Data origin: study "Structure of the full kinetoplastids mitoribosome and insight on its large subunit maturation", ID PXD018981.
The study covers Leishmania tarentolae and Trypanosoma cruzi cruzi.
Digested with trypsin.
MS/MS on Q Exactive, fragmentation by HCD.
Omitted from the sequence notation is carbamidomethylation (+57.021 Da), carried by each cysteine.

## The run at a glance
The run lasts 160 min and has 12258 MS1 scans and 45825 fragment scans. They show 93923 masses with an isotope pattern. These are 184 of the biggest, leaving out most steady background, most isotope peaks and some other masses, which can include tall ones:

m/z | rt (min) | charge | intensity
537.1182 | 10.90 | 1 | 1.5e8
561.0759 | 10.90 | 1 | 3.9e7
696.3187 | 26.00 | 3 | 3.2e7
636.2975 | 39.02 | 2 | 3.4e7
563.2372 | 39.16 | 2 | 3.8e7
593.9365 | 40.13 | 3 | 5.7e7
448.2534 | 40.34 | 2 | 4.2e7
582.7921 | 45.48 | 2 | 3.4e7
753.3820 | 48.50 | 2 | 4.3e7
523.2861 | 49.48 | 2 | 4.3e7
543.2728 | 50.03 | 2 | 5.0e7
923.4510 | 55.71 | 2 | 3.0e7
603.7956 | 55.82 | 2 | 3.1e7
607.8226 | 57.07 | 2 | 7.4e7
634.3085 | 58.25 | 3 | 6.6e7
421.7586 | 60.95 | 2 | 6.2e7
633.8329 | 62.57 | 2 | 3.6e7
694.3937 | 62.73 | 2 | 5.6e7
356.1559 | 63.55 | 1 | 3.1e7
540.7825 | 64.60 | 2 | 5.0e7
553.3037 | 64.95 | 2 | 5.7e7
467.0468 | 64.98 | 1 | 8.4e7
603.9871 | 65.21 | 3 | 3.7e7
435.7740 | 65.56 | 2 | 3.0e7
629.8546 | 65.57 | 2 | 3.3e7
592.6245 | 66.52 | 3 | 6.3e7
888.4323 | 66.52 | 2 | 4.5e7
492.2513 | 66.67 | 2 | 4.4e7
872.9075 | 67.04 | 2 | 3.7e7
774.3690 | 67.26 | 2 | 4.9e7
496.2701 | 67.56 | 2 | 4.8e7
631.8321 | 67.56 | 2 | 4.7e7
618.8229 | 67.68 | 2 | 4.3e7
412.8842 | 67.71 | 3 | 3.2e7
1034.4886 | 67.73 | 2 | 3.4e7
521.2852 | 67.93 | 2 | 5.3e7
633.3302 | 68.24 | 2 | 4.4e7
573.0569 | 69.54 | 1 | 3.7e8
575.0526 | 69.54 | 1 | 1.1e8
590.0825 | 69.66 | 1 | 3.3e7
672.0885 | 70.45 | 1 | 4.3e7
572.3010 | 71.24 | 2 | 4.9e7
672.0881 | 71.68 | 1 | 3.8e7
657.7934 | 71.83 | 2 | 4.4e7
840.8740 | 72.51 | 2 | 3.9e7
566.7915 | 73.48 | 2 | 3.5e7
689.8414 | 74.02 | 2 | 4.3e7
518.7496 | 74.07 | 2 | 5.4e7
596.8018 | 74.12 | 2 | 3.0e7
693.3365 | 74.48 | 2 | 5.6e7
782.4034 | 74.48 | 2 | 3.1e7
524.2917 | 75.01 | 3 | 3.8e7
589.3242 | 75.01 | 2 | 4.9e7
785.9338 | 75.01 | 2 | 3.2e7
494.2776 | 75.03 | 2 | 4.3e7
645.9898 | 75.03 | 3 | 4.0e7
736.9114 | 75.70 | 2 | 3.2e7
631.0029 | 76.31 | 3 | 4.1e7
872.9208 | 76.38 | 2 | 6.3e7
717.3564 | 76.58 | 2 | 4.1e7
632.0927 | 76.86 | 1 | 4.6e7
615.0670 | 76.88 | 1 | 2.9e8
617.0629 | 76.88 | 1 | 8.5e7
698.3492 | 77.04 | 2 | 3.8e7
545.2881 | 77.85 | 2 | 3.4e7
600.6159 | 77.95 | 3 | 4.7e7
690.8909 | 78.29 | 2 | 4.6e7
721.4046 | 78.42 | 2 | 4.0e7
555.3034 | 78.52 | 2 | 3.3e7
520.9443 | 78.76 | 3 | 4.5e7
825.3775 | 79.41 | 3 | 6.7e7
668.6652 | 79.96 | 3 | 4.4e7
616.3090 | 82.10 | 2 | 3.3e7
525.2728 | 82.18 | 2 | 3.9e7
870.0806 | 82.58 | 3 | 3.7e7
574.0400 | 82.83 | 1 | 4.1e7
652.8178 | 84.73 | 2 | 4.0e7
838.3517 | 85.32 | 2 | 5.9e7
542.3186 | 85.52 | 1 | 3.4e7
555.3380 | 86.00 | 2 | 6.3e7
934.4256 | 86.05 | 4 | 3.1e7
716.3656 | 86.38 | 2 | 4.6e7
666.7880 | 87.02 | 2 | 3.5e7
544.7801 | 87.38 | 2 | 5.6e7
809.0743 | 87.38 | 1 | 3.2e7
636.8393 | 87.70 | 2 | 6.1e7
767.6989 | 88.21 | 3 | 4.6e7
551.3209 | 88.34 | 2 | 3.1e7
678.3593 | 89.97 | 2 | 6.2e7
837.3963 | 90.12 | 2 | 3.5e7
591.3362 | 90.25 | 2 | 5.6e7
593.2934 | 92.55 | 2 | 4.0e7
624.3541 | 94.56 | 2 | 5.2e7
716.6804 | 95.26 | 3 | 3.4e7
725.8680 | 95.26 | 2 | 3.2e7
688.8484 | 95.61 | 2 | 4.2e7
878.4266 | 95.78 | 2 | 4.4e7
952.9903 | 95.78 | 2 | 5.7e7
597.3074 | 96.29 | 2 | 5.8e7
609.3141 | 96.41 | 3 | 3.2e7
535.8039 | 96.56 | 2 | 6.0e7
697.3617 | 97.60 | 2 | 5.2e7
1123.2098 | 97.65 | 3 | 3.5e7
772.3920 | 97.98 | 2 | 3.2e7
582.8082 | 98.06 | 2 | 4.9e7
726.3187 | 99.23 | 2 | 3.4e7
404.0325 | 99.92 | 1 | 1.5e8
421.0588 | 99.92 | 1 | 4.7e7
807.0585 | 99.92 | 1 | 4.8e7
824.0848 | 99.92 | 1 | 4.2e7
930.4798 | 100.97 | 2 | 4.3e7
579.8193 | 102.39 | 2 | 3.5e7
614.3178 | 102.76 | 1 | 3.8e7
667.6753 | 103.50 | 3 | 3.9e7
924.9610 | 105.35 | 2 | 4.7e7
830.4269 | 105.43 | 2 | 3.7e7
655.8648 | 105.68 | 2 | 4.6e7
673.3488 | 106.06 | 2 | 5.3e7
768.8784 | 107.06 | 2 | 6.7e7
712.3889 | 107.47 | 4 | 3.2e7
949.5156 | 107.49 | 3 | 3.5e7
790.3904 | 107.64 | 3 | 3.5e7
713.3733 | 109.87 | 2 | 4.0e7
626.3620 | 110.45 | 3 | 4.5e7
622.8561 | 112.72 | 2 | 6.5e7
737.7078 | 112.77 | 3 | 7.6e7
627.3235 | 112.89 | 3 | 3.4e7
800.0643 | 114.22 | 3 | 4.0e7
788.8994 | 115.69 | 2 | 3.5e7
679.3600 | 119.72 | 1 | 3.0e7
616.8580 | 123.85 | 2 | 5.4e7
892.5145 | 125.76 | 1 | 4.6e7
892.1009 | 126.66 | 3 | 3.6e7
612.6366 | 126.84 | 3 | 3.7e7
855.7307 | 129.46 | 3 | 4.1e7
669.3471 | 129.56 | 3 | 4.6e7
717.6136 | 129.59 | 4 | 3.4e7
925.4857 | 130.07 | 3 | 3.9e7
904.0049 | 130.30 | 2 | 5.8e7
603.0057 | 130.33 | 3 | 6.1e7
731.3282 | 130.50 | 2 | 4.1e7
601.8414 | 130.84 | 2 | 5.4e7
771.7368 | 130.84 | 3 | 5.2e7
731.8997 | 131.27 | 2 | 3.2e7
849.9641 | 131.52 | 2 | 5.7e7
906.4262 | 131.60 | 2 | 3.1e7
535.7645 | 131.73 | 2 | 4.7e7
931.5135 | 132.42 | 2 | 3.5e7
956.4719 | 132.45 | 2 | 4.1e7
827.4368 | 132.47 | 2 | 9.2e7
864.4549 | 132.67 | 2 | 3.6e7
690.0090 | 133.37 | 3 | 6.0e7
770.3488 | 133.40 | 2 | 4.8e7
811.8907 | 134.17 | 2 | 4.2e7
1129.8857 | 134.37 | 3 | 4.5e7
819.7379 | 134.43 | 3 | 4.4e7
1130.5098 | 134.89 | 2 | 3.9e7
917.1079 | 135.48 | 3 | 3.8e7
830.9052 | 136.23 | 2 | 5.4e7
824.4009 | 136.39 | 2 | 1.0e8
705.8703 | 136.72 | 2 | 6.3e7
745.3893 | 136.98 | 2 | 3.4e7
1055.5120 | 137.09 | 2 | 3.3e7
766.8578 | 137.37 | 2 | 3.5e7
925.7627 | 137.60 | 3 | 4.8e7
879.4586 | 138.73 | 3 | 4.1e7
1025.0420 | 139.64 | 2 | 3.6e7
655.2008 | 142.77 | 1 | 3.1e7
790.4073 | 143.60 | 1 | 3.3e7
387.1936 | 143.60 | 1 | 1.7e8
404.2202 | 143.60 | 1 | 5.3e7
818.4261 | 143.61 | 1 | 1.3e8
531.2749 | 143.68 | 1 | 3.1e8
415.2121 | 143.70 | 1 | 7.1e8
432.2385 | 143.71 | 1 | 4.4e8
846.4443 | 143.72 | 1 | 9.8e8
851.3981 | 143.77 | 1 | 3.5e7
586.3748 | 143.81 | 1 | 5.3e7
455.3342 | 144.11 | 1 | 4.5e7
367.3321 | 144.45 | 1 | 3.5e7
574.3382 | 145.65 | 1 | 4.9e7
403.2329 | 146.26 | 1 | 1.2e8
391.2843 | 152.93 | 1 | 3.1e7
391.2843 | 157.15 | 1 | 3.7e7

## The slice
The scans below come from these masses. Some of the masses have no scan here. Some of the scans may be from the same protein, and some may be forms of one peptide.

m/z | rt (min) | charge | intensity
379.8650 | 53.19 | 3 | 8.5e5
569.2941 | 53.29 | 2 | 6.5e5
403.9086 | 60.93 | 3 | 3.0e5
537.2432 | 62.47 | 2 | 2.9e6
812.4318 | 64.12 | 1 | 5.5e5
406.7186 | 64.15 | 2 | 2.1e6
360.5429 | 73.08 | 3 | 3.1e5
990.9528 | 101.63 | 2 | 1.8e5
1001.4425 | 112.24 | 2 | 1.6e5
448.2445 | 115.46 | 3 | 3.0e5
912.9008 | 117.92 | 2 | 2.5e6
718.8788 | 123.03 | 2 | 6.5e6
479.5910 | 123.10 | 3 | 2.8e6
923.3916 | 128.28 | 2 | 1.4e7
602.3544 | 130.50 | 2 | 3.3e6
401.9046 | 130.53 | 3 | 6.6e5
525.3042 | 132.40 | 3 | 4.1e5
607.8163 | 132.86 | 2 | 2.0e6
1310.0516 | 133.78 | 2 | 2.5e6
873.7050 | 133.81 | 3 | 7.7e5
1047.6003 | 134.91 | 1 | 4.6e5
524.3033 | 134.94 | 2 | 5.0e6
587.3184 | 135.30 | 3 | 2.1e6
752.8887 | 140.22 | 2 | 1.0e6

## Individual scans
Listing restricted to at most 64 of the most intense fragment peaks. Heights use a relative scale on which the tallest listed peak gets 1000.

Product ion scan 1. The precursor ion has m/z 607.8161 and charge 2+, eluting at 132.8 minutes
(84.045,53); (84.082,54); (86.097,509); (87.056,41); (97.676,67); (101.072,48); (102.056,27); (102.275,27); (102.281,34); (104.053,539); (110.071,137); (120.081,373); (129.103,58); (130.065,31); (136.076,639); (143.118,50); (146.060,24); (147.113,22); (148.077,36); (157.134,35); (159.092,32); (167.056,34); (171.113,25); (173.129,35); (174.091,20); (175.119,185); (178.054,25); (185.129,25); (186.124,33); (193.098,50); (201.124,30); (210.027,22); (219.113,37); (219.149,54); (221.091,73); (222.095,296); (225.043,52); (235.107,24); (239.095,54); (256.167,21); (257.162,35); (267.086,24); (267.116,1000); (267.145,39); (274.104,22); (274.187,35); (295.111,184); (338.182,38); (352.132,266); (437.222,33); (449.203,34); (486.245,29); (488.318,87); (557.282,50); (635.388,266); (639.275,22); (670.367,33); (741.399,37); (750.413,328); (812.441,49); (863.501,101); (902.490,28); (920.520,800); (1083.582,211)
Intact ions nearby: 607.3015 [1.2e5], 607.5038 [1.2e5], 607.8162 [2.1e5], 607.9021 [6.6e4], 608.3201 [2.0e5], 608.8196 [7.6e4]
Peak identities: 175.119 (y1 +R), 274.187 (y2 +V), 488.318 (y4 +TL), 635.388 (y5 +F), 750.413 (y6 +D), 863.501 (y7 +L), 920.520 (y8 +G), 1083.582 (y9 +Y), 295.111 (b2 +MY), 352.132 (b3 +G), 257.162 (y2-NH3), 267.116 (a2), 143.118 (internal GL-CO), 171.113 (internal GL), 193.098 (internal YG-CO), 221.091 (internal YG), 449.203 (internal YGLD), 86.097 (imm. L/I), 104.053 (imm. M), 120.081 (imm. F), 136.076 (imm. Y)
Assignment: MYGLDFTLVR - near certain, 99%
Protein: Chromosome passenger complex (CPC) protein INCENP N terminal (LtaPh_3539500, A0A640KUY9)

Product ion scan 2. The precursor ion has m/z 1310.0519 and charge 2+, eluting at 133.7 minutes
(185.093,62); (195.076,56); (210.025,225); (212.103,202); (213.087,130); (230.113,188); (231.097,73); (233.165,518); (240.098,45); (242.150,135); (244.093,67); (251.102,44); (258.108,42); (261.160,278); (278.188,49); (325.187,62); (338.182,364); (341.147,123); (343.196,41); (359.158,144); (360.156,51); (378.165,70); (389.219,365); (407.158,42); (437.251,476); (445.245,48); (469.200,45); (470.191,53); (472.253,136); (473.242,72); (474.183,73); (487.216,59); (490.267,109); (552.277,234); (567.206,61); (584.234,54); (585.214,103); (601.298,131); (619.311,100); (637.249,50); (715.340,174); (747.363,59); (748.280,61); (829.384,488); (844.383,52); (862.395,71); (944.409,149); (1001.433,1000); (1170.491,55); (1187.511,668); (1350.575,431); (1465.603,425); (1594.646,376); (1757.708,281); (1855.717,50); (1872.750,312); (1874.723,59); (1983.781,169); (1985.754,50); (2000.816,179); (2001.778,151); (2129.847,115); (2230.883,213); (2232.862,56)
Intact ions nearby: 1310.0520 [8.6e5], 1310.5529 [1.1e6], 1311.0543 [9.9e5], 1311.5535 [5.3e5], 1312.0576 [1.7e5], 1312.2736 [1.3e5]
Peak identities: 338.182 (y2 +YR), 437.251 (y3 +V), 552.277 (y4 +D), 715.340 (y5 +Y), 829.384 (y6 +N), 944.409 (y7 +D), 1001.433 (y8 +G), 1187.511 (y9 +W), 1350.575 (y10 +Y), 1465.603 (y11 +D), 1594.646 (y12 +E), 1757.708 (y13 +Y), 1872.750 (y14 +D), 2129.847 (y16 +EQ), 2230.883 (y17 +T), 261.160 (b2 +FL), 389.219 (b3 +Q), 490.267 (b4 +T), 619.311 (b5 +E), 747.363 (b6 +Q), 862.395 (b7 +D), 1170.491 (y9-NH3), 1855.717 (y14-NH3), 1983.781 (y15-NH3), 472.253 (b4-H2O), 473.242 (b4-NH3), 601.298 (b5-H2O), 844.383 (b7-H2O), 233.165 (a2), 212.103 (internal QT-H2O), 213.087 (internal TE-H2O), 230.113 (internal QT), 231.097 (internal TE), 240.098 (internal EQ-H2O), 242.150 (internal LQ), 244.093 (internal QD), 258.108 (internal EQ), 325.187 (internal LQT-H2O), 341.147 (internal QTE-H2O), 343.196 (internal LQT), 359.158 (internal QTE), 378.165 (internal YDV), 407.158 (internal QDY), 474.183 (internal TEQD), 487.216 (internal QTEQ)
Assignment: FLQTEQDYEDYWGDNYDVYR - near certain, 99%
Protein: Chromosome passenger complex (CPC) protein INCENP N terminal (LtaPh_3539500, A0A640KUY9)

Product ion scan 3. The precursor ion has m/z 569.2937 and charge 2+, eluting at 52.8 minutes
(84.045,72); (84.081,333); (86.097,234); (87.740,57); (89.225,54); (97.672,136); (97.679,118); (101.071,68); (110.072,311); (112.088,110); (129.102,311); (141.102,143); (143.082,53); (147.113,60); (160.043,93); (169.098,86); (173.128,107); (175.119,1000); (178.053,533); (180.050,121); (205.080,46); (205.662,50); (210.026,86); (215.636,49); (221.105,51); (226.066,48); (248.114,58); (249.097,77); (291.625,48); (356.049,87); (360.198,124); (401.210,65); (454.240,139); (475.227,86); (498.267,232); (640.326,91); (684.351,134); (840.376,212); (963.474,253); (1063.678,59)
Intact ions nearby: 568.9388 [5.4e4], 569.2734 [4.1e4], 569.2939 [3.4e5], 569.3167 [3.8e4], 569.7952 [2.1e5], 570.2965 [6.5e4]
Peak identities: 175.119 (y1 +R), 401.210 (y3 +PE), 498.267 (y4 +P), 684.351 (y5 +W), 169.098 (b2 +AP), 454.240 (b4 +ER), 640.326 (b5 +W), 963.474 (b8 +PPE), 141.102 (a2), 84.045 (imm. E-H2O), 112.088 (imm. R-NH3)
Assignment: APERWPPER - near certain, 99%
Protein: Chromosome passenger complex (CPC) protein INCENP N terminal (LtaPh_3539500, A0A640KUY9)

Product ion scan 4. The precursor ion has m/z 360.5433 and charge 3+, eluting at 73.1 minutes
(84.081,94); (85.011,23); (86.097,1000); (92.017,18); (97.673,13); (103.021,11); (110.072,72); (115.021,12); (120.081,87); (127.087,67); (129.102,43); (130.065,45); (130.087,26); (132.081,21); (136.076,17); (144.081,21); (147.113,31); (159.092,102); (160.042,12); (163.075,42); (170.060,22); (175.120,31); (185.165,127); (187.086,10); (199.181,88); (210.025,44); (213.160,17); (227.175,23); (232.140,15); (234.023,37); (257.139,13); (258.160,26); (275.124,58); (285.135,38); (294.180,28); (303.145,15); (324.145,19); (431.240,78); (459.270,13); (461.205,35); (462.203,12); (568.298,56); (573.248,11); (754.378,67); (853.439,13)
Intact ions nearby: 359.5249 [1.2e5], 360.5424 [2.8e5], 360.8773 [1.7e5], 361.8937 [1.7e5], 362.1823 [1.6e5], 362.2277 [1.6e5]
Peak identities: 147.113 (y1 +K), 294.180 (y2 +F), 431.240 (y3 +H), 568.298 (y4 +H), 754.378 (y5 +W), 853.439 (y6 +V), 227.175 (b2 +IL), 129.102 (y1-H2O), 130.087 (y1-NH3), 199.181 (a2), 185.165 (internal LV-CO), 213.160 (internal LV), 257.139 (internal HF-CO), 275.124 (internal HH), 285.135 (internal HF), 324.145 (internal WH), 461.205 (internal WHH), 84.081 (imm. K-NH3), 86.097 (imm. L/I), 110.072 (imm. H), 120.081 (imm. F), 159.092 (imm. W)
Assignment: ILVWHHFK - near certain, 99%
Protein: Chromosome passenger complex (CPC) protein INCENP N terminal (LtaPh_3539500, A0A640KUY9)

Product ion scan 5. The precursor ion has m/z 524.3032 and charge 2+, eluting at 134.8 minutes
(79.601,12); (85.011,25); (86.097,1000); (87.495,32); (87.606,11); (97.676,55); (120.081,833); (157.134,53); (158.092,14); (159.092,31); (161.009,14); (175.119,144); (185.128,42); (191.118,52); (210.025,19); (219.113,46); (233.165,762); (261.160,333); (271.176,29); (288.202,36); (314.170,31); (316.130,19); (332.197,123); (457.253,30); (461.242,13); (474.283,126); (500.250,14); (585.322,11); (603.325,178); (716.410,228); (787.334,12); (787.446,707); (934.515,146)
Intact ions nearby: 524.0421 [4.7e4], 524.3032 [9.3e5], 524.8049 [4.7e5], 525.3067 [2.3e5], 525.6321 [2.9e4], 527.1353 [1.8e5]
Peak identities: 175.119 (y1 +R), 288.202 (y2 +I), 474.283 (y3 +W), 603.325 (y4 +E), 716.410 (y5 +L), 787.446 (y6 +A), 934.515 (y7 +F), 261.160 (b2 +LF), 332.197 (b3 +A), 158.092 (y1-NH3), 271.176 (y2-NH3), 457.253 (y3-NH3), 233.165 (a2), 157.134 (internal AL-CO), 185.128 (internal AL), 191.118 (internal FA-CO), 219.113 (internal FA), 314.170 (internal ALE), 316.130 (internal EW), 461.242 (internal FALE), 500.250 (internal ALEW), 86.097 (imm. L/I), 120.081 (imm. F), 159.092 (imm. W)
Assignment: LFALEWIR - near certain, 99%
Protein: Chromosome passenger complex (CPC) protein INCENP N terminal (LtaPh_3539500, A0A640KUY9)

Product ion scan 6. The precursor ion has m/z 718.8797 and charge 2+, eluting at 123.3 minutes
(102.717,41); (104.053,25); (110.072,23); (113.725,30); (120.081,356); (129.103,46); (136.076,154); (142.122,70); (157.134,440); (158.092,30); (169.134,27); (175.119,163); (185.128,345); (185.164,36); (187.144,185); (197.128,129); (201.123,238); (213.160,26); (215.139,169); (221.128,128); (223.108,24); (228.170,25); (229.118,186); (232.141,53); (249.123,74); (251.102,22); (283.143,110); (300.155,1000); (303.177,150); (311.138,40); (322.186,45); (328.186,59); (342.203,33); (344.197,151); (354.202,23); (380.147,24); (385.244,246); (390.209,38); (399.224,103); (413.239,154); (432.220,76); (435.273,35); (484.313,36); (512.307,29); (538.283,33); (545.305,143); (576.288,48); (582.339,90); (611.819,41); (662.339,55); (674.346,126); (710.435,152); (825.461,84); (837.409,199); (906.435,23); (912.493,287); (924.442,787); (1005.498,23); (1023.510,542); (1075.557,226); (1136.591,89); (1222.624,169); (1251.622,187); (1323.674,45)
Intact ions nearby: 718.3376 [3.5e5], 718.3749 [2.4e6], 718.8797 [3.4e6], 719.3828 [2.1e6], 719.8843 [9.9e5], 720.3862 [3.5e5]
Peak identities: 175.119 (y1 +R), 322.186 (y2 +F), 435.273 (y3 +L), 582.339 (y4 +F), 710.435 (y5 +K), 825.461 (y6 +D), 413.239 (y6²⁺), 912.493 (y7 +S), 1075.557 (y8 +Y), 538.283 (y8²⁺), 1222.624 (y9 +F), 611.819 (y9²⁺), 1323.674 (y10 +T), 662.339 (y10²⁺), 215.139 (b2 +IT), 158.092 (y1-NH3), 197.128 (b2-H2O), 344.197 (b3-H2O), 837.409 (b7-H2O), 187.144 (a2), 120.081 (imm. F), 136.076 (imm. Y)
Assignment: ITFYSDKFLFR - near certain, 99%
Protein: Chromosome passenger complex (CPC) protein INCENP N terminal (LtaPh_3539500, A0A640KUY9)
Another precursor seems to contribute: ALDIVSYELEAGR [z=2] - 185.128 (b2), 232.141 (y2), 300.155 (b3), 303.177 (y3), 432.220 (y4), 512.307 (b5), 545.305 (y5), 674.346 (y6), 924.442 (y8), 1023.510 (y9), 1136.591 (y10), 1251.622 (y11)

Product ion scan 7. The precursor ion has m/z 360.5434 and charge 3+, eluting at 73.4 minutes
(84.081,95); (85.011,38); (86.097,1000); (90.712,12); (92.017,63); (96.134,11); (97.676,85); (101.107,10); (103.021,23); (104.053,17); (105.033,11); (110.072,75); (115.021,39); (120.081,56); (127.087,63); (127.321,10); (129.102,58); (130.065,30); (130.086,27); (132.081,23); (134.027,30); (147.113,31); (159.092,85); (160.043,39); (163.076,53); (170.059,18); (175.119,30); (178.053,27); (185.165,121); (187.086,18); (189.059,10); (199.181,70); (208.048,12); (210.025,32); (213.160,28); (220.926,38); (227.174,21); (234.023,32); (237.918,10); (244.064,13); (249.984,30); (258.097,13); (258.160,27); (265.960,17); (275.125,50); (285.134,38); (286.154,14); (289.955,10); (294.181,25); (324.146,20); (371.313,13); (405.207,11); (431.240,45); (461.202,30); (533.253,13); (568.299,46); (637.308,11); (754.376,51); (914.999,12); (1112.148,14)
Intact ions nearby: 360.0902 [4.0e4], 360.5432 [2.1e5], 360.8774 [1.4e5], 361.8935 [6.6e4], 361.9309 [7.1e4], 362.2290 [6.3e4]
The same precursor as scan 4 and at about the same time. Recurring here: that scan's b2, y1, y2, y3, y4 and y5.
Peak identities: 147.113 (y1 +K), 294.181 (y2 +F), 431.240 (y3 +H), 568.299 (y4 +H), 754.376 (y5 +W), 227.174 (b2 +IL), 129.102 (y1-H2O), 130.086 (y1-NH3), 199.181 (a2), 185.165 (internal LV-CO), 213.160 (internal LV), 258.160 (internal VW-CO), 275.125 (internal HH), 285.134 (internal HF), 286.154 (internal VW), 324.146 (internal WH), 461.202 (internal WHH), 84.081 (imm. K-NH3), 86.097 (imm. L/I), 101.107 (imm. K), 110.072 (imm. H), 120.081 (imm. F), 159.092 (imm. W)
Assignment: ILVWHHFK - near certain, 99%
Protein: Chromosome passenger complex (CPC) protein INCENP N terminal (LtaPh_3539500, A0A640KUY9)

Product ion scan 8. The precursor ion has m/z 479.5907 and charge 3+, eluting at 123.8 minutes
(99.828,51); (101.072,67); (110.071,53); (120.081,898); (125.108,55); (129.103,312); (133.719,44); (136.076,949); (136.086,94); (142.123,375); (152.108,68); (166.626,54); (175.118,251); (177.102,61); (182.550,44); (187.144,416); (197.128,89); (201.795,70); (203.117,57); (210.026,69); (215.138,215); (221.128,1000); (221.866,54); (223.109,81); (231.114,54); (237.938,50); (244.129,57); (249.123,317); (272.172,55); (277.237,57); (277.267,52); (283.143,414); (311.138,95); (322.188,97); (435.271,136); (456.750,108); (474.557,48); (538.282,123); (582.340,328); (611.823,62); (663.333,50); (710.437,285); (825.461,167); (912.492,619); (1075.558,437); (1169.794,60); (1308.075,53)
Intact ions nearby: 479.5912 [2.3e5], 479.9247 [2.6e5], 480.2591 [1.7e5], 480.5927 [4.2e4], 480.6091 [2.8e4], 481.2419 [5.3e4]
Same neutral mass as scan 6, at another charge and at about the same time. The peaks in common include that scan's y2, y3, y4, y5, y6, y7, y8 and y8²⁺.
Peak identities: 175.118 (y1 +R), 322.188 (y2 +F), 435.271 (y3 +L), 582.340 (y4 +F), 710.437 (y5 +K), 825.461 (y6 +D), 912.492 (y7 +S), 456.750 (y7²⁺), 1075.558 (y8 +Y), 538.282 (y8²⁺), 215.138 (b2 +IT), 197.128 (b2-H2O), 187.144 (a2), 221.128 (internal TF-CO), 231.114 (internal TF-H2O), 244.129 (internal DK), 249.123 (internal TF), 283.143 (internal FY-CO), 311.138 (internal FY), 120.081 (imm. F), 136.076 (imm. Y)
Assignment: ITFYSDKFLFR - near certain, 99%
Protein: Chromosome passenger complex (CPC) protein INCENP N terminal (LtaPh_3539500, A0A640KUY9)

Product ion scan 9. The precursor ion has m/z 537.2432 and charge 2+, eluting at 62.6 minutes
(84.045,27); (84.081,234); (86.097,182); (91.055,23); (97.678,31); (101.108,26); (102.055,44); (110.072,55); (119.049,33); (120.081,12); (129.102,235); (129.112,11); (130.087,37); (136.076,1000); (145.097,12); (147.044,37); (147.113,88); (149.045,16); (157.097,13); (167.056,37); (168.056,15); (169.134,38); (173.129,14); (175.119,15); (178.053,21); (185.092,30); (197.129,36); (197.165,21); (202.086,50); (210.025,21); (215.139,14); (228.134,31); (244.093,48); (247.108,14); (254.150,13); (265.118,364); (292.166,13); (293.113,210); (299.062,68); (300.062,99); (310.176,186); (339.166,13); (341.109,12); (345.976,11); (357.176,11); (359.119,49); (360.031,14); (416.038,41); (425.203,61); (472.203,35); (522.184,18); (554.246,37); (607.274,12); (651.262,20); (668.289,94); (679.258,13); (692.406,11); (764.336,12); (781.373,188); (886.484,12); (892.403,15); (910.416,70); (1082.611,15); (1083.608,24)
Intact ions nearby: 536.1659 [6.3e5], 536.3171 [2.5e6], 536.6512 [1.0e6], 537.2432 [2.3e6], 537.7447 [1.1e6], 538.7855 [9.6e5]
Peak identities: 147.113 (y1 +K), 310.176 (y2 +Y), 425.203 (y3 +D), 554.246 (y4 +E), 668.289 (y5 +N), 781.373 (y6 +I), 910.416 (y7 +E), 293.113 (b2 +YE), 129.102 (y1-H2O), 130.087 (y1-NH3), 292.166 (y2-H2O), 651.262 (y5-NH3), 892.403 (y7-H2O), 265.118 (a2), 228.134 (internal IN), 244.093 (internal NE), 339.166 (internal EIN-H2O), 341.109 (internal NED-H2O), 357.176 (internal EIN), 359.119 (internal NED), 472.203 (internal INED), 522.184 (internal NEDY), 84.045 (imm. E-H2O), 84.081 (imm. K-NH3), 86.097 (imm. L/I), 101.108 (imm. K), 102.055 (imm. E), 136.076 (imm. Y)
Assignment: YEINEDYK - near certain, 99%
Protein: Chromosome passenger complex (CPC) protein INCENP N terminal (LtaPh_3539500, A0A640KUY9)

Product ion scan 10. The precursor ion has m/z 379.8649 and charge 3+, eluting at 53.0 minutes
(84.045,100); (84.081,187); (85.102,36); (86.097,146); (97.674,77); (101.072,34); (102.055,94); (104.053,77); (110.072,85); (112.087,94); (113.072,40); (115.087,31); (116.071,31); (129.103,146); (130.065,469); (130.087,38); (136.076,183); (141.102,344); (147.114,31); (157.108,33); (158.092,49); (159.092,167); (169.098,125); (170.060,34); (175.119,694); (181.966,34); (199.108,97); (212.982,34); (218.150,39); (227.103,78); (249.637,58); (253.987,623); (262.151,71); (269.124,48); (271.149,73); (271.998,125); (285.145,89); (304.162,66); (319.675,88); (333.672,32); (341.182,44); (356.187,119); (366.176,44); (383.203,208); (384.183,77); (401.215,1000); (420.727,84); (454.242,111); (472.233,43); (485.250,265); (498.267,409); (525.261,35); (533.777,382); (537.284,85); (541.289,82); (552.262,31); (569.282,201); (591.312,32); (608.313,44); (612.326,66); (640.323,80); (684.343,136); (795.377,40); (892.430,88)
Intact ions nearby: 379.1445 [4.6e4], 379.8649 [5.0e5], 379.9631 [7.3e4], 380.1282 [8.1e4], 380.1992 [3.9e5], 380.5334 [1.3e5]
Same neutral mass as scan 3, at another charge and at about the same time. Recurring here: that scan's b2, b4, b5, y1, y3, y4 and y5.
Peak identities: 175.119 (y1 +R), 304.162 (y2 +E), 401.215 (y3 +P), 498.267 (y4 +P), 249.637 (y4²⁺), 684.343 (y5 +W), 420.727 (y6²⁺ +R), 485.250 (y7²⁺ +E), 533.777 (y8²⁺ +P), 356.187 (y8³⁺), 169.098 (b2 +AP), 454.242 (b4 +ER), 640.323 (b5 +W), 157.108 (y1-H2O), 158.092 (y1-NH3), 383.203 (y3-H2O), 333.672 (y5-H2O²⁺), 525.261 (y8-NH3²⁺), 141.102 (a2), 612.326 (a5), 199.108 (internal PE-CO), 227.103 (internal PE), 472.233 (internal ERW), 569.282 (internal PERW), 84.045 (imm. E-H2O), 102.055 (imm. E), 112.087 (imm. R-NH3), 159.092 (imm. W)
Assignment: APERWPPER - near certain, 99%
Protein: Chromosome passenger complex (CPC) protein INCENP N terminal (LtaPh_3539500, A0A640KUY9)

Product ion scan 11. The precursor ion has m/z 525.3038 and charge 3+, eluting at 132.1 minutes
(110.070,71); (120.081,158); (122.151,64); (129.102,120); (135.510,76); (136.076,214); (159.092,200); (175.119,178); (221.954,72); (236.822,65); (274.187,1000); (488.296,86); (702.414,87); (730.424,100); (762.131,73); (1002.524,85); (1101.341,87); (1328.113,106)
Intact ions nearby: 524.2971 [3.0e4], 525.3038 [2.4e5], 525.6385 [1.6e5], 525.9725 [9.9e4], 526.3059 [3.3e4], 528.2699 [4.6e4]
Peak identities: 175.119 (y1 +R), 274.187 (y2 +V), 488.296 (b4), 730.424 (b6 +LE), 120.081 (imm. F), 159.092 (imm. W)
Assignment: RLFALEWIRDVR - very likely, 90%
Protein: Chromosome passenger complex (CPC) protein INCENP N terminal (LtaPh_3539500, A0A640KUY9)

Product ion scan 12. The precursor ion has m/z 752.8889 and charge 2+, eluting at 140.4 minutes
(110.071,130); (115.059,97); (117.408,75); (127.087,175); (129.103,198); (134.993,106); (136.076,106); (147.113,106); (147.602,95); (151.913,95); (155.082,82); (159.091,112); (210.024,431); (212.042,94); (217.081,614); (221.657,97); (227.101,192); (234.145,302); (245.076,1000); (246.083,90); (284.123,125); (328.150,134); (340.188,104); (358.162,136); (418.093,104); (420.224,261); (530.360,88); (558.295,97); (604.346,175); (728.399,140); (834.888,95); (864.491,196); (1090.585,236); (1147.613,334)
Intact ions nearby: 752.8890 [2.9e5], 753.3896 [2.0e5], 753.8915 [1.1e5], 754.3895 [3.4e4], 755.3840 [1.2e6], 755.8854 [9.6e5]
Peak identities: 147.113 (y1 +K), 234.145 (y2 +S), 420.224 (y3 +W), 604.346 (y5 +AL), 864.491 (y7 +LF), 1090.585 (y9 +PE), 1147.613 (y10 +G), 245.076 (b2 +DE), 358.162 (b3 +L), 129.103 (y1-H2O), 217.081 (a2), 127.087 (internal GP-CO), 155.082 (internal GP), 227.101 (internal PE), 284.123 (internal GPE), 340.188 (internal PEL), 558.295 (internal PELFA), 159.091 (imm. W)
Assignment: DELGPELFALWSK - near certain, 99%
Protein: Chromosome passenger complex (CPC) protein INCENP N terminal (LtaPh_3539500, A0A640KUY9)

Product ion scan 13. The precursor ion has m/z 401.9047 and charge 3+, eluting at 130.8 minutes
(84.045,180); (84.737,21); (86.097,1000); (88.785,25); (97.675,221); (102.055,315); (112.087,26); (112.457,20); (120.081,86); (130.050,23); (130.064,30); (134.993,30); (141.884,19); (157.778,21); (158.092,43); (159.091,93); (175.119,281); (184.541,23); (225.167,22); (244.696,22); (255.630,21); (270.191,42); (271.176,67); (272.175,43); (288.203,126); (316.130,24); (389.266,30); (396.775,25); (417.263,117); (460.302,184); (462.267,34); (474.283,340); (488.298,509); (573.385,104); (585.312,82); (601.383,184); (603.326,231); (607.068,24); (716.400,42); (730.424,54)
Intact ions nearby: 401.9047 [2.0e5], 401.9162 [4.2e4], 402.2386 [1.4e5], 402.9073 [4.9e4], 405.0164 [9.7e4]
Against scan 5, the neutral mass is about 156.10 Da heavier. The peaks in common include that scan's y1, y2, y3 and y4. Shifted by that mass: that scan's b2 to 417.263 (b3 here), b3 to 488.298 (b4 here).
Peak identities: 175.119 (y1 +R), 288.203 (y2 +I), 474.283 (y3 +W), 603.326 (y4 +E), 270.191 (b2 +RL), 417.263 (b3 +F), 488.298 (b4 +A), 601.383 (b5 +L), 730.424 (b6 +E), 158.092 (y1-NH3), 271.176 (y2-NH3), 585.312 (y4-H2O), 389.266 (a3), 460.302 (a4), 573.385 (a5), 316.130 (internal EW), 84.045 (imm. E-H2O), 86.097 (imm. L/I), 102.055 (imm. E), 112.087 (imm. R-NH3), 120.081 (imm. F), 159.091 (imm. W)
Assignment: RLFALEWIR - near certain, 99%
Protein: Chromosome passenger complex (CPC) protein INCENP N terminal (LtaPh_3539500, A0A640KUY9)

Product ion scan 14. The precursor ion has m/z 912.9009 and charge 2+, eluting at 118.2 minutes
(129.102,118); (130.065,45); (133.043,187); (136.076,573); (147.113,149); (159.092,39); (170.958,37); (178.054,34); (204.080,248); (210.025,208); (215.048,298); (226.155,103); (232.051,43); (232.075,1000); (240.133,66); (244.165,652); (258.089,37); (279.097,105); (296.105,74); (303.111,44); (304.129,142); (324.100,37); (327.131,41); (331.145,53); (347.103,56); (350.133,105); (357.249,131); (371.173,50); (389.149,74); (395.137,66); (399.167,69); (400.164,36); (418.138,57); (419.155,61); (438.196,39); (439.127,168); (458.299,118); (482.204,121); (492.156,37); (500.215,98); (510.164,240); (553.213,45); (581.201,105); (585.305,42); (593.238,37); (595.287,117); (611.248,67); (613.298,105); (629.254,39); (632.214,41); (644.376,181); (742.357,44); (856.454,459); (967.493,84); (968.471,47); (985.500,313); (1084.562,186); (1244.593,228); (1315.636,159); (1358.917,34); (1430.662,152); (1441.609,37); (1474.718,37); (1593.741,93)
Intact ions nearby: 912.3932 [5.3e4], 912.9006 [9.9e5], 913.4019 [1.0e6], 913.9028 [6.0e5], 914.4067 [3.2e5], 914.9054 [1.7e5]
Peak identities: 147.113 (y1 +K), 244.165 (y2 +P), 357.249 (y3 +L), 458.299 (y4 +T), 644.376 (y5 +W), 856.454 (y7 +PD), 985.500 (y8 +E), 1084.562 (y9 +V), 1244.593 (y10 +C), 1315.636 (y11 +A), 1430.662 (y12 +D), 232.075 (b2 +AC), 395.137 (b3 +Y), 510.164 (b4 +D), 581.201 (b5 +A), 129.102 (y1-H2O), 226.155 (y2-H2O), 967.493 (y8-H2O), 968.471 (y8-NH3), 492.156 (b4-H2O), 204.080 (a2), 279.097 (internal YD), 296.105 (internal CY-CO), 324.100 (internal CY), 331.145 (internal ACV), 347.103 (internal DAC), 350.133 (internal YDA), 389.149 (internal CVE), 399.167 (internal PDW), 439.127 (internal CYD), 500.215 (internal PDWT), 613.298 (internal PDWTL), 133.043 (imm. C(cam)), 136.076 (imm. Y), 159.092 (imm. W)
Assignment: ACYDACVEPDWTLPK - near certain, 99%
Protein: Chromosome passenger complex (CPC) protein INCENP N terminal (LtaPh_3539500, A0A640KUY9)

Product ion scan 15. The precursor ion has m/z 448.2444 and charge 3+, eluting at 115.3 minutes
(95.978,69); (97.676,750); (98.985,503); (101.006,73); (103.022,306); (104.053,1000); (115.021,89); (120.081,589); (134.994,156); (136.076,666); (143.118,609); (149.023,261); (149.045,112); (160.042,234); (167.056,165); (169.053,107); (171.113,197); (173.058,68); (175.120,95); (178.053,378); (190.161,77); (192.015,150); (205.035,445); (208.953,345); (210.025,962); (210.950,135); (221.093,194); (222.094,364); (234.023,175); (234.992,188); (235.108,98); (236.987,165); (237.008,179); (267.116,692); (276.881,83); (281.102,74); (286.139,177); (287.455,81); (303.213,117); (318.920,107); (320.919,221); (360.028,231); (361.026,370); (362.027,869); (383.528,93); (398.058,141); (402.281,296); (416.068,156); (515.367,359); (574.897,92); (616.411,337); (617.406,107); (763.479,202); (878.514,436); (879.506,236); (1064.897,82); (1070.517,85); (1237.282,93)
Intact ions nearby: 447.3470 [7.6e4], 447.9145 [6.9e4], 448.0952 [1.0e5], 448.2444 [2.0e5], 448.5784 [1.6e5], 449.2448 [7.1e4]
Relative to scan 1, the neutral mass is about 128.09 Da heavier. Shifted by that mass: that scan's y1 to 303.213 (y2 here), y2 to 402.281 (y3 here), y4 to 616.411 (y5 here), y5 to 763.479 (y6 here), y6 to 878.514 (y7 here).
Peak identities: 303.213 (y2 +RK), 402.281 (y3 +V), 515.367 (y4 +L), 616.411 (y5 +T), 763.479 (y6 +F), 878.514 (y7 +D), 267.116 (a2), 286.139 (internal GLD), 104.053 (imm. M), 120.081 (imm. F), 136.076 (imm. Y)
Assignment: MYGLDFTLVRK - near certain, 99%
Protein: Chromosome passenger complex (CPC) protein INCENP N terminal (LtaPh_3539500, A0A640KUY9)

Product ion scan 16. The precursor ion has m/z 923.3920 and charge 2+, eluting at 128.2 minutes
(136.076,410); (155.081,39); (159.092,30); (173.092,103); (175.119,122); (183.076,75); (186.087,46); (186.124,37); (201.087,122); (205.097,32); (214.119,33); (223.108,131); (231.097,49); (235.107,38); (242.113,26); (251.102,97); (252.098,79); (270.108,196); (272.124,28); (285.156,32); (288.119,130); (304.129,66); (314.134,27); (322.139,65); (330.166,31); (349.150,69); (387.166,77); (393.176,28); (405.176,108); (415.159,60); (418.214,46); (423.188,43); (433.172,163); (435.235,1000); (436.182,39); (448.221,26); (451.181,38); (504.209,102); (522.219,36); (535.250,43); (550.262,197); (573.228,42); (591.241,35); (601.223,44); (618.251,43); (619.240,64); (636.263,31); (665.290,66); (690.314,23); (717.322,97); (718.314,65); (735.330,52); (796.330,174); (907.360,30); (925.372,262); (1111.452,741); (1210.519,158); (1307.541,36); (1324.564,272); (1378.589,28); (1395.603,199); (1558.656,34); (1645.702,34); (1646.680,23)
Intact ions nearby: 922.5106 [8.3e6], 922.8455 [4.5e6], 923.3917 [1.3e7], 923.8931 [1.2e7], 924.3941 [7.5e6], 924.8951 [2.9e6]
Peak identities: 175.119 (y1 +R), 435.235 (y3 +PY), 550.262 (y4 +D), 665.290 (y5 +D), 796.330 (y6 +M), 925.372 (y7 +E), 1111.452 (y8 +W), 1210.519 (y9 +V), 1324.564 (y10 +N), 1395.603 (y11 +A), 1558.656 (y12 +Y), 1645.702 (y13 +S), 201.087 (b2 +EA), 288.119 (b3 +S), 451.181 (b4 +Y), 522.219 (b5 +A), 636.263 (b6 +N), 735.330 (b7 +V), 907.360 (y7-H2O), 1307.541 (y10-NH3), 183.076 (b2-H2O), 270.108 (b3-H2O), 433.172 (b4-H2O), 504.209 (b5-H2O), 618.251 (b6-H2O), 619.240 (b6-NH3), 717.322 (b7-H2O), 173.092 (a2), 423.188 (a4), 186.087 (internal AN), 186.124 (internal NV-CO), 214.119 (internal NV), 223.108 (internal SY-CO), 235.107 (internal YA), 251.102 (internal SY), 285.156 (internal ANV), 304.129 (internal ASY-H2O), 322.139 (internal ASY), 349.150 (internal YAN), 393.176 (internal ASYA), 436.182 (internal SYAN), 448.221 (internal YANV), 136.076 (imm. Y), 159.092 (imm. W)
Assignment: EASYANVWEMDDPYR - near certain, 99%
Protein: Chromosome passenger complex (CPC) protein INCENP N terminal (LtaPh_3539500, A0A640KUY9)

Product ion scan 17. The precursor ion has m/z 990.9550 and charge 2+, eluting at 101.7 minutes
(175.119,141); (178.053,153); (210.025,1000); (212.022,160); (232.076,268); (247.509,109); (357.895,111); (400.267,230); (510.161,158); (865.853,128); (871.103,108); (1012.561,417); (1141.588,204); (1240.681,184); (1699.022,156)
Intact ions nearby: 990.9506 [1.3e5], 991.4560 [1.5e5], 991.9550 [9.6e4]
Relative to scan 14, this peptide measures about 156.11 Da heavier. Recurring here: that scan's b2 and b4. Shifted by that mass: scan 14's y2 to 400.267 (y3 here), y7 to 1012.561 (y8 here), y8 to 1141.588 (y9 here), y9 to 1240.681 (y10 here).
Peak identities: 175.119 (y1 +R), 400.267 (y3 +PK), 1012.561 (y8), 1141.588 (y9 +E), 1240.681 (y10 +V), 232.076 (b2 +AC), 510.161 (b4 +YD)
Assignment: ACYDACVEPDWTLPKR - very likely, 90%
Protein: Chromosome passenger complex (CPC) protein INCENP N terminal (LtaPh_3539500, A0A640KUY9)

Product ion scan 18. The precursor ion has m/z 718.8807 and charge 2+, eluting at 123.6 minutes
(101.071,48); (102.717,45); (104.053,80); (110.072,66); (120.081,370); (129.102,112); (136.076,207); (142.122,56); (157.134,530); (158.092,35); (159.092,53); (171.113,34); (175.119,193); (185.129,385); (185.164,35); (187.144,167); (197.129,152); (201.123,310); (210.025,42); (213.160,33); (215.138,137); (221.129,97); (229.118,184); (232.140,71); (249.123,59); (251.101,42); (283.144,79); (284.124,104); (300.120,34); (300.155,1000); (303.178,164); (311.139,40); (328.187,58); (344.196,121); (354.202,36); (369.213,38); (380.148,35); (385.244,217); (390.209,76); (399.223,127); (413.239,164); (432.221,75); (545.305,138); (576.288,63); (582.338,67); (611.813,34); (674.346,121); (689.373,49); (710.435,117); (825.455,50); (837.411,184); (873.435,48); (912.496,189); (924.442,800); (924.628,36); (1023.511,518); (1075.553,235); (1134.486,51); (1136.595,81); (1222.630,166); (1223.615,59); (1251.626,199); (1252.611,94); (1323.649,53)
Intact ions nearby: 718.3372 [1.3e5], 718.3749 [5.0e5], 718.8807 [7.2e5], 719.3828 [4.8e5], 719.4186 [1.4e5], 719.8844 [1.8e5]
Same precursor as scan 6 and at about the same time. Shared peaks include scan 6's y5, y6, y6²⁺, y7, y8, y9, y9²⁺ and y10.
Peak identities: 175.119 (y1 +R), 582.338 (y4 +FLF), 710.435 (y5 +K), 825.455 (y6 +D), 413.239 (y6²⁺), 912.496 (y7 +S), 1075.553 (y8 +Y), 1222.630 (y9 +F), 611.813 (y9²⁺), 1323.649 (y10 +T), 215.138 (b2 +IT), 158.092 (y1-NH3), 197.129 (b2-H2O), 344.196 (b3-H2O), 837.411 (b7-H2O), 187.144 (a2), 120.081 (imm. F), 136.076 (imm. Y)
Assignment: ITFYSDKFLFR - near certain, 99%
Protein: Chromosome passenger complex (CPC) protein INCENP N terminal (LtaPh_3539500, A0A640KUY9)
Another precursor seems to contribute: ALDIVSYELEAGR [z=2] - 185.129 (b2), 232.140 (y2), 300.155 (b3), 303.178 (y3), 432.221 (y4), 545.305 (y5), 674.346 (y6), 924.442 (y8), 1023.511 (y9), 1136.595 (y10), 1251.626 (y11)

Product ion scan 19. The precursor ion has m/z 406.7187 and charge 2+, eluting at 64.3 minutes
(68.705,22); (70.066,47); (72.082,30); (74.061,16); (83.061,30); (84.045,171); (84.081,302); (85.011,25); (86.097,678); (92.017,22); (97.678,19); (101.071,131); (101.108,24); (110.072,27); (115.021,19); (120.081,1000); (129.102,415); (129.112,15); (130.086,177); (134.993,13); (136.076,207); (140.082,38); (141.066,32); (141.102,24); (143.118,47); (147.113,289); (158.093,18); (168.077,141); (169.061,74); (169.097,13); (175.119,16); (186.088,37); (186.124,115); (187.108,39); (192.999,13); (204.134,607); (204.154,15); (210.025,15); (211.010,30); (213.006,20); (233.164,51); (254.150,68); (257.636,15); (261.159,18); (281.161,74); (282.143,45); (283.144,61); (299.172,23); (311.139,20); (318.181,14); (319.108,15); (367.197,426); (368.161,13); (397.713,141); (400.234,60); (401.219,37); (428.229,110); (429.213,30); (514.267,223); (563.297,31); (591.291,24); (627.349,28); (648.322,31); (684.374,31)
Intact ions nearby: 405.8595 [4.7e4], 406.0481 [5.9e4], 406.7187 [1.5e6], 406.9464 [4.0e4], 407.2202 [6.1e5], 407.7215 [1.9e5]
Peak identities: 147.113 (y1 +K), 204.134 (y2 +G), 367.197 (y3 +Y), 514.267 (y4 +F), 257.636 (y4²⁺), 627.349 (y5 +L), 684.374 (y6 +G), 186.088 (b2 +QG), 299.172 (b3 +L), 129.102 (y1-H2O), 130.086 (y1-NH3), 186.124 (y2-H2O), 187.108 (y2-NH3), 168.077 (b2-H2O), 169.061 (b2-NH3), 281.161 (b3-H2O), 282.143 (b3-NH3), 428.229 (b4-H2O), 429.213 (b4-NH3), 591.291 (b5-H2O), 101.071 (a1), 158.093 (a2), 397.713 (p-H2O²⁺), 233.164 (internal LF-CO), 261.159 (internal LF), 283.144 (internal FY-CO), 311.139 (internal FY), 318.181 (internal GLF), 368.161 (internal FYG), 84.045 (imm. Q-NH3), 84.081 (imm. K-NH3), 86.097 (imm. L/I), 101.108 (imm. K), 120.081 (imm. F), 136.076 (imm. Y)
Assignment: QGLFYGK - near certain, 99%
Protein: Chromosome passenger complex (CPC) protein INCENP N terminal (LtaPh_3539500, A0A640KUY9)

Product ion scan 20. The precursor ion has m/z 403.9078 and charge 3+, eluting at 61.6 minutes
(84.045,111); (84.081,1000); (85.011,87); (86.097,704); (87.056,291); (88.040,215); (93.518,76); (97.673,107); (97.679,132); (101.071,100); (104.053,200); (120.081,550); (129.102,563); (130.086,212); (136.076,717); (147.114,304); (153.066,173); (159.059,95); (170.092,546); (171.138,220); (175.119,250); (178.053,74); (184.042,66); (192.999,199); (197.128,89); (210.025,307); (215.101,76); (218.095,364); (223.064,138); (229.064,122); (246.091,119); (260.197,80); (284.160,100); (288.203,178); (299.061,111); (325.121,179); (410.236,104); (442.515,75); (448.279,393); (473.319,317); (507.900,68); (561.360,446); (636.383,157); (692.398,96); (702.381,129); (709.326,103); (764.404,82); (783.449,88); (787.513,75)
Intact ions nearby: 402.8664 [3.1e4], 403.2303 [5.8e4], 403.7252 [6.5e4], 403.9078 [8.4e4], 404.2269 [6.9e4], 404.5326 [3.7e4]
Peak identities: 175.119 (y1 +R), 288.203 (y2 +L), 473.319 (y4 +GK), 636.383 (y5 +Y), 783.449 (y6 +F), 120.081 (b2-H2O²⁺), 410.236 (b4-NH3), 84.045 (imm. Q-NH3), 84.081 (imm. K-NH3), 86.097 (imm. L/I), 101.071 (imm. Q), 136.076 (imm. Y)
Assignment: KQGLFYGKLR - near certain, 99%
Protein: Chromosome passenger complex (CPC) protein INCENP N terminal (LtaPh_3539500, A0A640KUY9)

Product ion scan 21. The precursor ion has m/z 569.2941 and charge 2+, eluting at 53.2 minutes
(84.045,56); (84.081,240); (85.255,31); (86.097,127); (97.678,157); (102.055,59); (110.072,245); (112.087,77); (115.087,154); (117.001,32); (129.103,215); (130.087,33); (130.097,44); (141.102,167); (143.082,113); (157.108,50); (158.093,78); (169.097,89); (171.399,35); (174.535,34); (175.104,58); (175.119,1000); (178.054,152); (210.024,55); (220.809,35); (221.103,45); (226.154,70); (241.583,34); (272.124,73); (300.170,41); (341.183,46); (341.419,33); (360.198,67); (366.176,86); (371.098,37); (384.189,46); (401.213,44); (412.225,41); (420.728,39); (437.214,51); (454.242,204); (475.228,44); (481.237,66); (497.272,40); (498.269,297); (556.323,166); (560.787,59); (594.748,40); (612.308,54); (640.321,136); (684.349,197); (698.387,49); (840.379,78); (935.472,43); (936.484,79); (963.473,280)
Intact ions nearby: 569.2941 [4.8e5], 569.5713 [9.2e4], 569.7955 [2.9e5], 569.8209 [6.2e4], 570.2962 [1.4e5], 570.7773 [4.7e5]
Same neutral mass as scan 10, in a different charge state and at about the same time. Shared peaks include that scan's b2, b4, b5, y1, y3, y4, y5 and y6²⁺.
Peak identities: 175.119 (y1 +R), 401.213 (y3 +PE), 498.269 (y4 +P), 684.349 (y5 +W), 420.728 (y6²⁺ +R), 169.097 (b2 +AP), 454.242 (b4 +ER), 640.321 (b5 +W), 963.473 (b8 +PPE), 157.108 (y1-H2O), 158.093 (y1-NH3), 384.189 (y3-NH3), 481.237 (y4-NH3), 437.214 (b4-NH3), 141.102 (a2), 935.472 (a8), 560.787 (p-NH3²⁺), 84.045 (imm. E-H2O), 102.055 (imm. E), 112.087 (imm. R-NH3)
Assignment: APERWPPER - near certain, 99%
Protein: Chromosome passenger complex (CPC) protein INCENP N terminal (LtaPh_3539500, A0A640KUY9)

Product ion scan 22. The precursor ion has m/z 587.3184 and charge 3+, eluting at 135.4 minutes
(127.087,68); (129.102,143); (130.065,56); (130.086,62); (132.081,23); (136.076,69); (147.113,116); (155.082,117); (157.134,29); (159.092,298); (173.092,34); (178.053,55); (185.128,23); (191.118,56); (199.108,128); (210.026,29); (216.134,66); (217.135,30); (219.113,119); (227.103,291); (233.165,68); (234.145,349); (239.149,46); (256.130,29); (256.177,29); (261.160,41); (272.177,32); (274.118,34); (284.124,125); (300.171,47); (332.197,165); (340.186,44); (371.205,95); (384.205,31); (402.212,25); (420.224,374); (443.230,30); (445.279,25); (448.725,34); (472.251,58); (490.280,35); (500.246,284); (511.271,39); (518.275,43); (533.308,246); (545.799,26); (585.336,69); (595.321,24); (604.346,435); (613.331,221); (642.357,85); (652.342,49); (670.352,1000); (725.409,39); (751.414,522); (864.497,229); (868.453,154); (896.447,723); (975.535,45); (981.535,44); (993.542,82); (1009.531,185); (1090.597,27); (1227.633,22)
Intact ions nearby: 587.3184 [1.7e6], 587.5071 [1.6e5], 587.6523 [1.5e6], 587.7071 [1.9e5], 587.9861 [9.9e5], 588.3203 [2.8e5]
Compared with scan 12, the neutral mass is about 255.17 Da heavier. The peaks in common include that scan's y1, y2, y3, y5, y7 and y9. Shifted by that mass: that scan's b2 to 500.246 (b4 here), b3 to 613.331 (b5 here).
Peak identities: 147.113 (y1 +K), 234.145 (y2 +S), 420.224 (y3 +W), 533.308 (y4 +L), 604.346 (y5 +A), 751.414 (y6 +F), 864.497 (y7 +L), 993.542 (y8 +E), 1090.597 (y9 +P), 545.799 (y9²⁺), 256.177 (b2 +VR), 371.205 (b3 +D), 500.246 (b4 +E), 613.331 (b5 +L), 670.352 (b6 +G), 384.205 (b7²⁺ +P), 896.447 (b8 +E), 448.725 (b8²⁺), 1009.531 (b9 +L), 1227.633 (b11 +FA), 129.102 (y1-H2O), 130.086 (y1-NH3), 216.134 (y2-H2O), 402.212 (y3-H2O), 975.535 (y8-H2O), 239.149 (b2-NH3), 595.321 (b5-H2O), 652.342 (b6-H2O), 472.251 (a4), 585.336 (a5), 642.357 (a6), 868.453 (a8), 981.535 (a9), 127.087 (internal GP-CO), 155.082 (internal GP), 157.134 (internal AL-CO), 185.128 (internal AL), 191.118 (internal FA-CO), 199.108 (internal PE-CO), 219.113 (internal FA), 227.103 (internal PE), 233.165 (internal LF-CO), 261.160 (internal LF), 272.177 (internal LW-CO), 274.118 (internal WS), 284.124 (internal GPE), 300.171 (internal LW), 332.197 (internal LFA), 340.186 (internal PEL), 445.279 (internal LFAL), 518.275 (internal FALW), 159.092 (imm. W)
Assignment: VRDELGPELFALWSK - near certain, 99%
Protein: Chromosome passenger complex (CPC) protein INCENP N terminal (LtaPh_3539500, A0A640KUY9)

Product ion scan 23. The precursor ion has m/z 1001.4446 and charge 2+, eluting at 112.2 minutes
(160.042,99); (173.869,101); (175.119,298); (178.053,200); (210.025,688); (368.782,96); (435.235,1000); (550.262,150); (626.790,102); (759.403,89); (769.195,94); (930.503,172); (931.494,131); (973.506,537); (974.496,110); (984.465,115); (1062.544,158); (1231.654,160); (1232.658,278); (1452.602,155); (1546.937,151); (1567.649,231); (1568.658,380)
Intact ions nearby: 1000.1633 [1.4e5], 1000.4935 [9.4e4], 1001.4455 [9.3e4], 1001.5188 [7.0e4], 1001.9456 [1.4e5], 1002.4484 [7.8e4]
Relative to scan 16, this peptide measures about 156.11 Da heavier. The peaks in common include scan 16's y1, y3 and y4.
Peak identities: 175.119 (y1 +R), 435.235 (y3 +PY), 550.262 (y4 +D), 1567.649 (b13), 1568.658 (b13 M+1)
Assignment: REASYANVWEMDDPYR - toss-up, 60%
Protein: Chromosome passenger complex (CPC) protein INCENP N terminal (LtaPh_3539500, A0A640KUY9), if the peptide is right

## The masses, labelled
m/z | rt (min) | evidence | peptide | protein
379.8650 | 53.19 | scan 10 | APERWPPER | Chromosome passenger complex (CPC) protein INCENP N terminal (A0A640KUY9)
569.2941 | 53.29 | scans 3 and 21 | APERWPPER | Chromosome passenger complex (CPC) protein INCENP N terminal (A0A640KUY9)
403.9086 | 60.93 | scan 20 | KQGLFYGKLR | Chromosome passenger complex (CPC) protein INCENP N terminal (A0A640KUY9)
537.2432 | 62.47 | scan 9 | YEINEDYK | Chromosome passenger complex (CPC) protein INCENP N terminal (A0A640KUY9)
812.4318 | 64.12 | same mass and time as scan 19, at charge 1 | QGLFYGK | Chromosome passenger complex (CPC) protein INCENP N terminal (A0A640KUY9)
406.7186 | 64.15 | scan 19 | QGLFYGK | Chromosome passenger complex (CPC) protein INCENP N terminal (A0A640KUY9)
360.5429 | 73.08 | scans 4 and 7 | ILVWHHFK | Chromosome passenger complex (CPC) protein INCENP N terminal (A0A640KUY9)
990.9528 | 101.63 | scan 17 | ACYDACVEPDWTLPKR | Chromosome passenger complex (CPC) protein INCENP N terminal (A0A640KUY9)
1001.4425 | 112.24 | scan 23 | REASYANVWEMDDPYR (uncertain) | Chromosome passenger complex (CPC) protein INCENP N terminal (A0A640KUY9), if the peptide is right
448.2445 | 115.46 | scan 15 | MYGLDFTLVRK | Chromosome passenger complex (CPC) protein INCENP N terminal (A0A640KUY9)
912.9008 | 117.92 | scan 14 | ACYDACVEPDWTLPK | Chromosome passenger complex (CPC) protein INCENP N terminal (A0A640KUY9)
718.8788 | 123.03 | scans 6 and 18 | ITFYSDKFLFR | Chromosome passenger complex (CPC) protein INCENP N terminal (A0A640KUY9)
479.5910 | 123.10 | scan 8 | ITFYSDKFLFR | Chromosome passenger complex (CPC) protein INCENP N terminal (A0A640KUY9)
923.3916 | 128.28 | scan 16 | EASYANVWEMDDPYR | Chromosome passenger complex (CPC) protein INCENP N terminal (A0A640KUY9)
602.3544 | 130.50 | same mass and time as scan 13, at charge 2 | RLFALEWIR | Chromosome passenger complex (CPC) protein INCENP N terminal (A0A640KUY9)
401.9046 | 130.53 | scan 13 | RLFALEWIR | Chromosome passenger complex (CPC) protein INCENP N terminal (A0A640KUY9)
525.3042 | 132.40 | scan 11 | RLFALEWIRDVR | Chromosome passenger complex (CPC) protein INCENP N terminal (A0A640KUY9)
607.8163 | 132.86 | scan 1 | MYGLDFTLVR | Chromosome passenger complex (CPC) protein INCENP N terminal (A0A640KUY9)
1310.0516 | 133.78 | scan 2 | FLQTEQDYEDYWGDNYDVYR | Chromosome passenger complex (CPC) protein INCENP N terminal (A0A640KUY9)
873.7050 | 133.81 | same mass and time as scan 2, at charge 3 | FLQTEQDYEDYWGDNYDVYR | Chromosome passenger complex (CPC) protein INCENP N terminal (A0A640KUY9)
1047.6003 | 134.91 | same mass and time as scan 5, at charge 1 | LFALEWIR | Chromosome passenger complex (CPC) protein INCENP N terminal (A0A640KUY9)
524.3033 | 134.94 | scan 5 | LFALEWIR | Chromosome passenger complex (CPC) protein INCENP N terminal (A0A640KUY9)
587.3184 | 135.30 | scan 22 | VRDELGPELFALWSK | Chromosome passenger complex (CPC) protein INCENP N terminal (A0A640KUY9)
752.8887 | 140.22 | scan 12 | DELGPELFALWSK | Chromosome passenger complex (CPC) protein INCENP N terminal (A0A640KUY9)

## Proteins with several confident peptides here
- Scans 1, 2, 3, 4, 5, 6, 7, 8, 9, 10, 11, 12, 13, 14, 15, 16, 17, 18, 19, 20, 21 and 22: 17 peptides of Chromosome passenger complex (CPC) protein INCENP N terminal (LtaPh_3539500, A0A640KUY9). These scans cover residues 257-288, 292-337, 340-349, 355-365 and 372-406 of its 604 residues. Scan 23 may belong here too.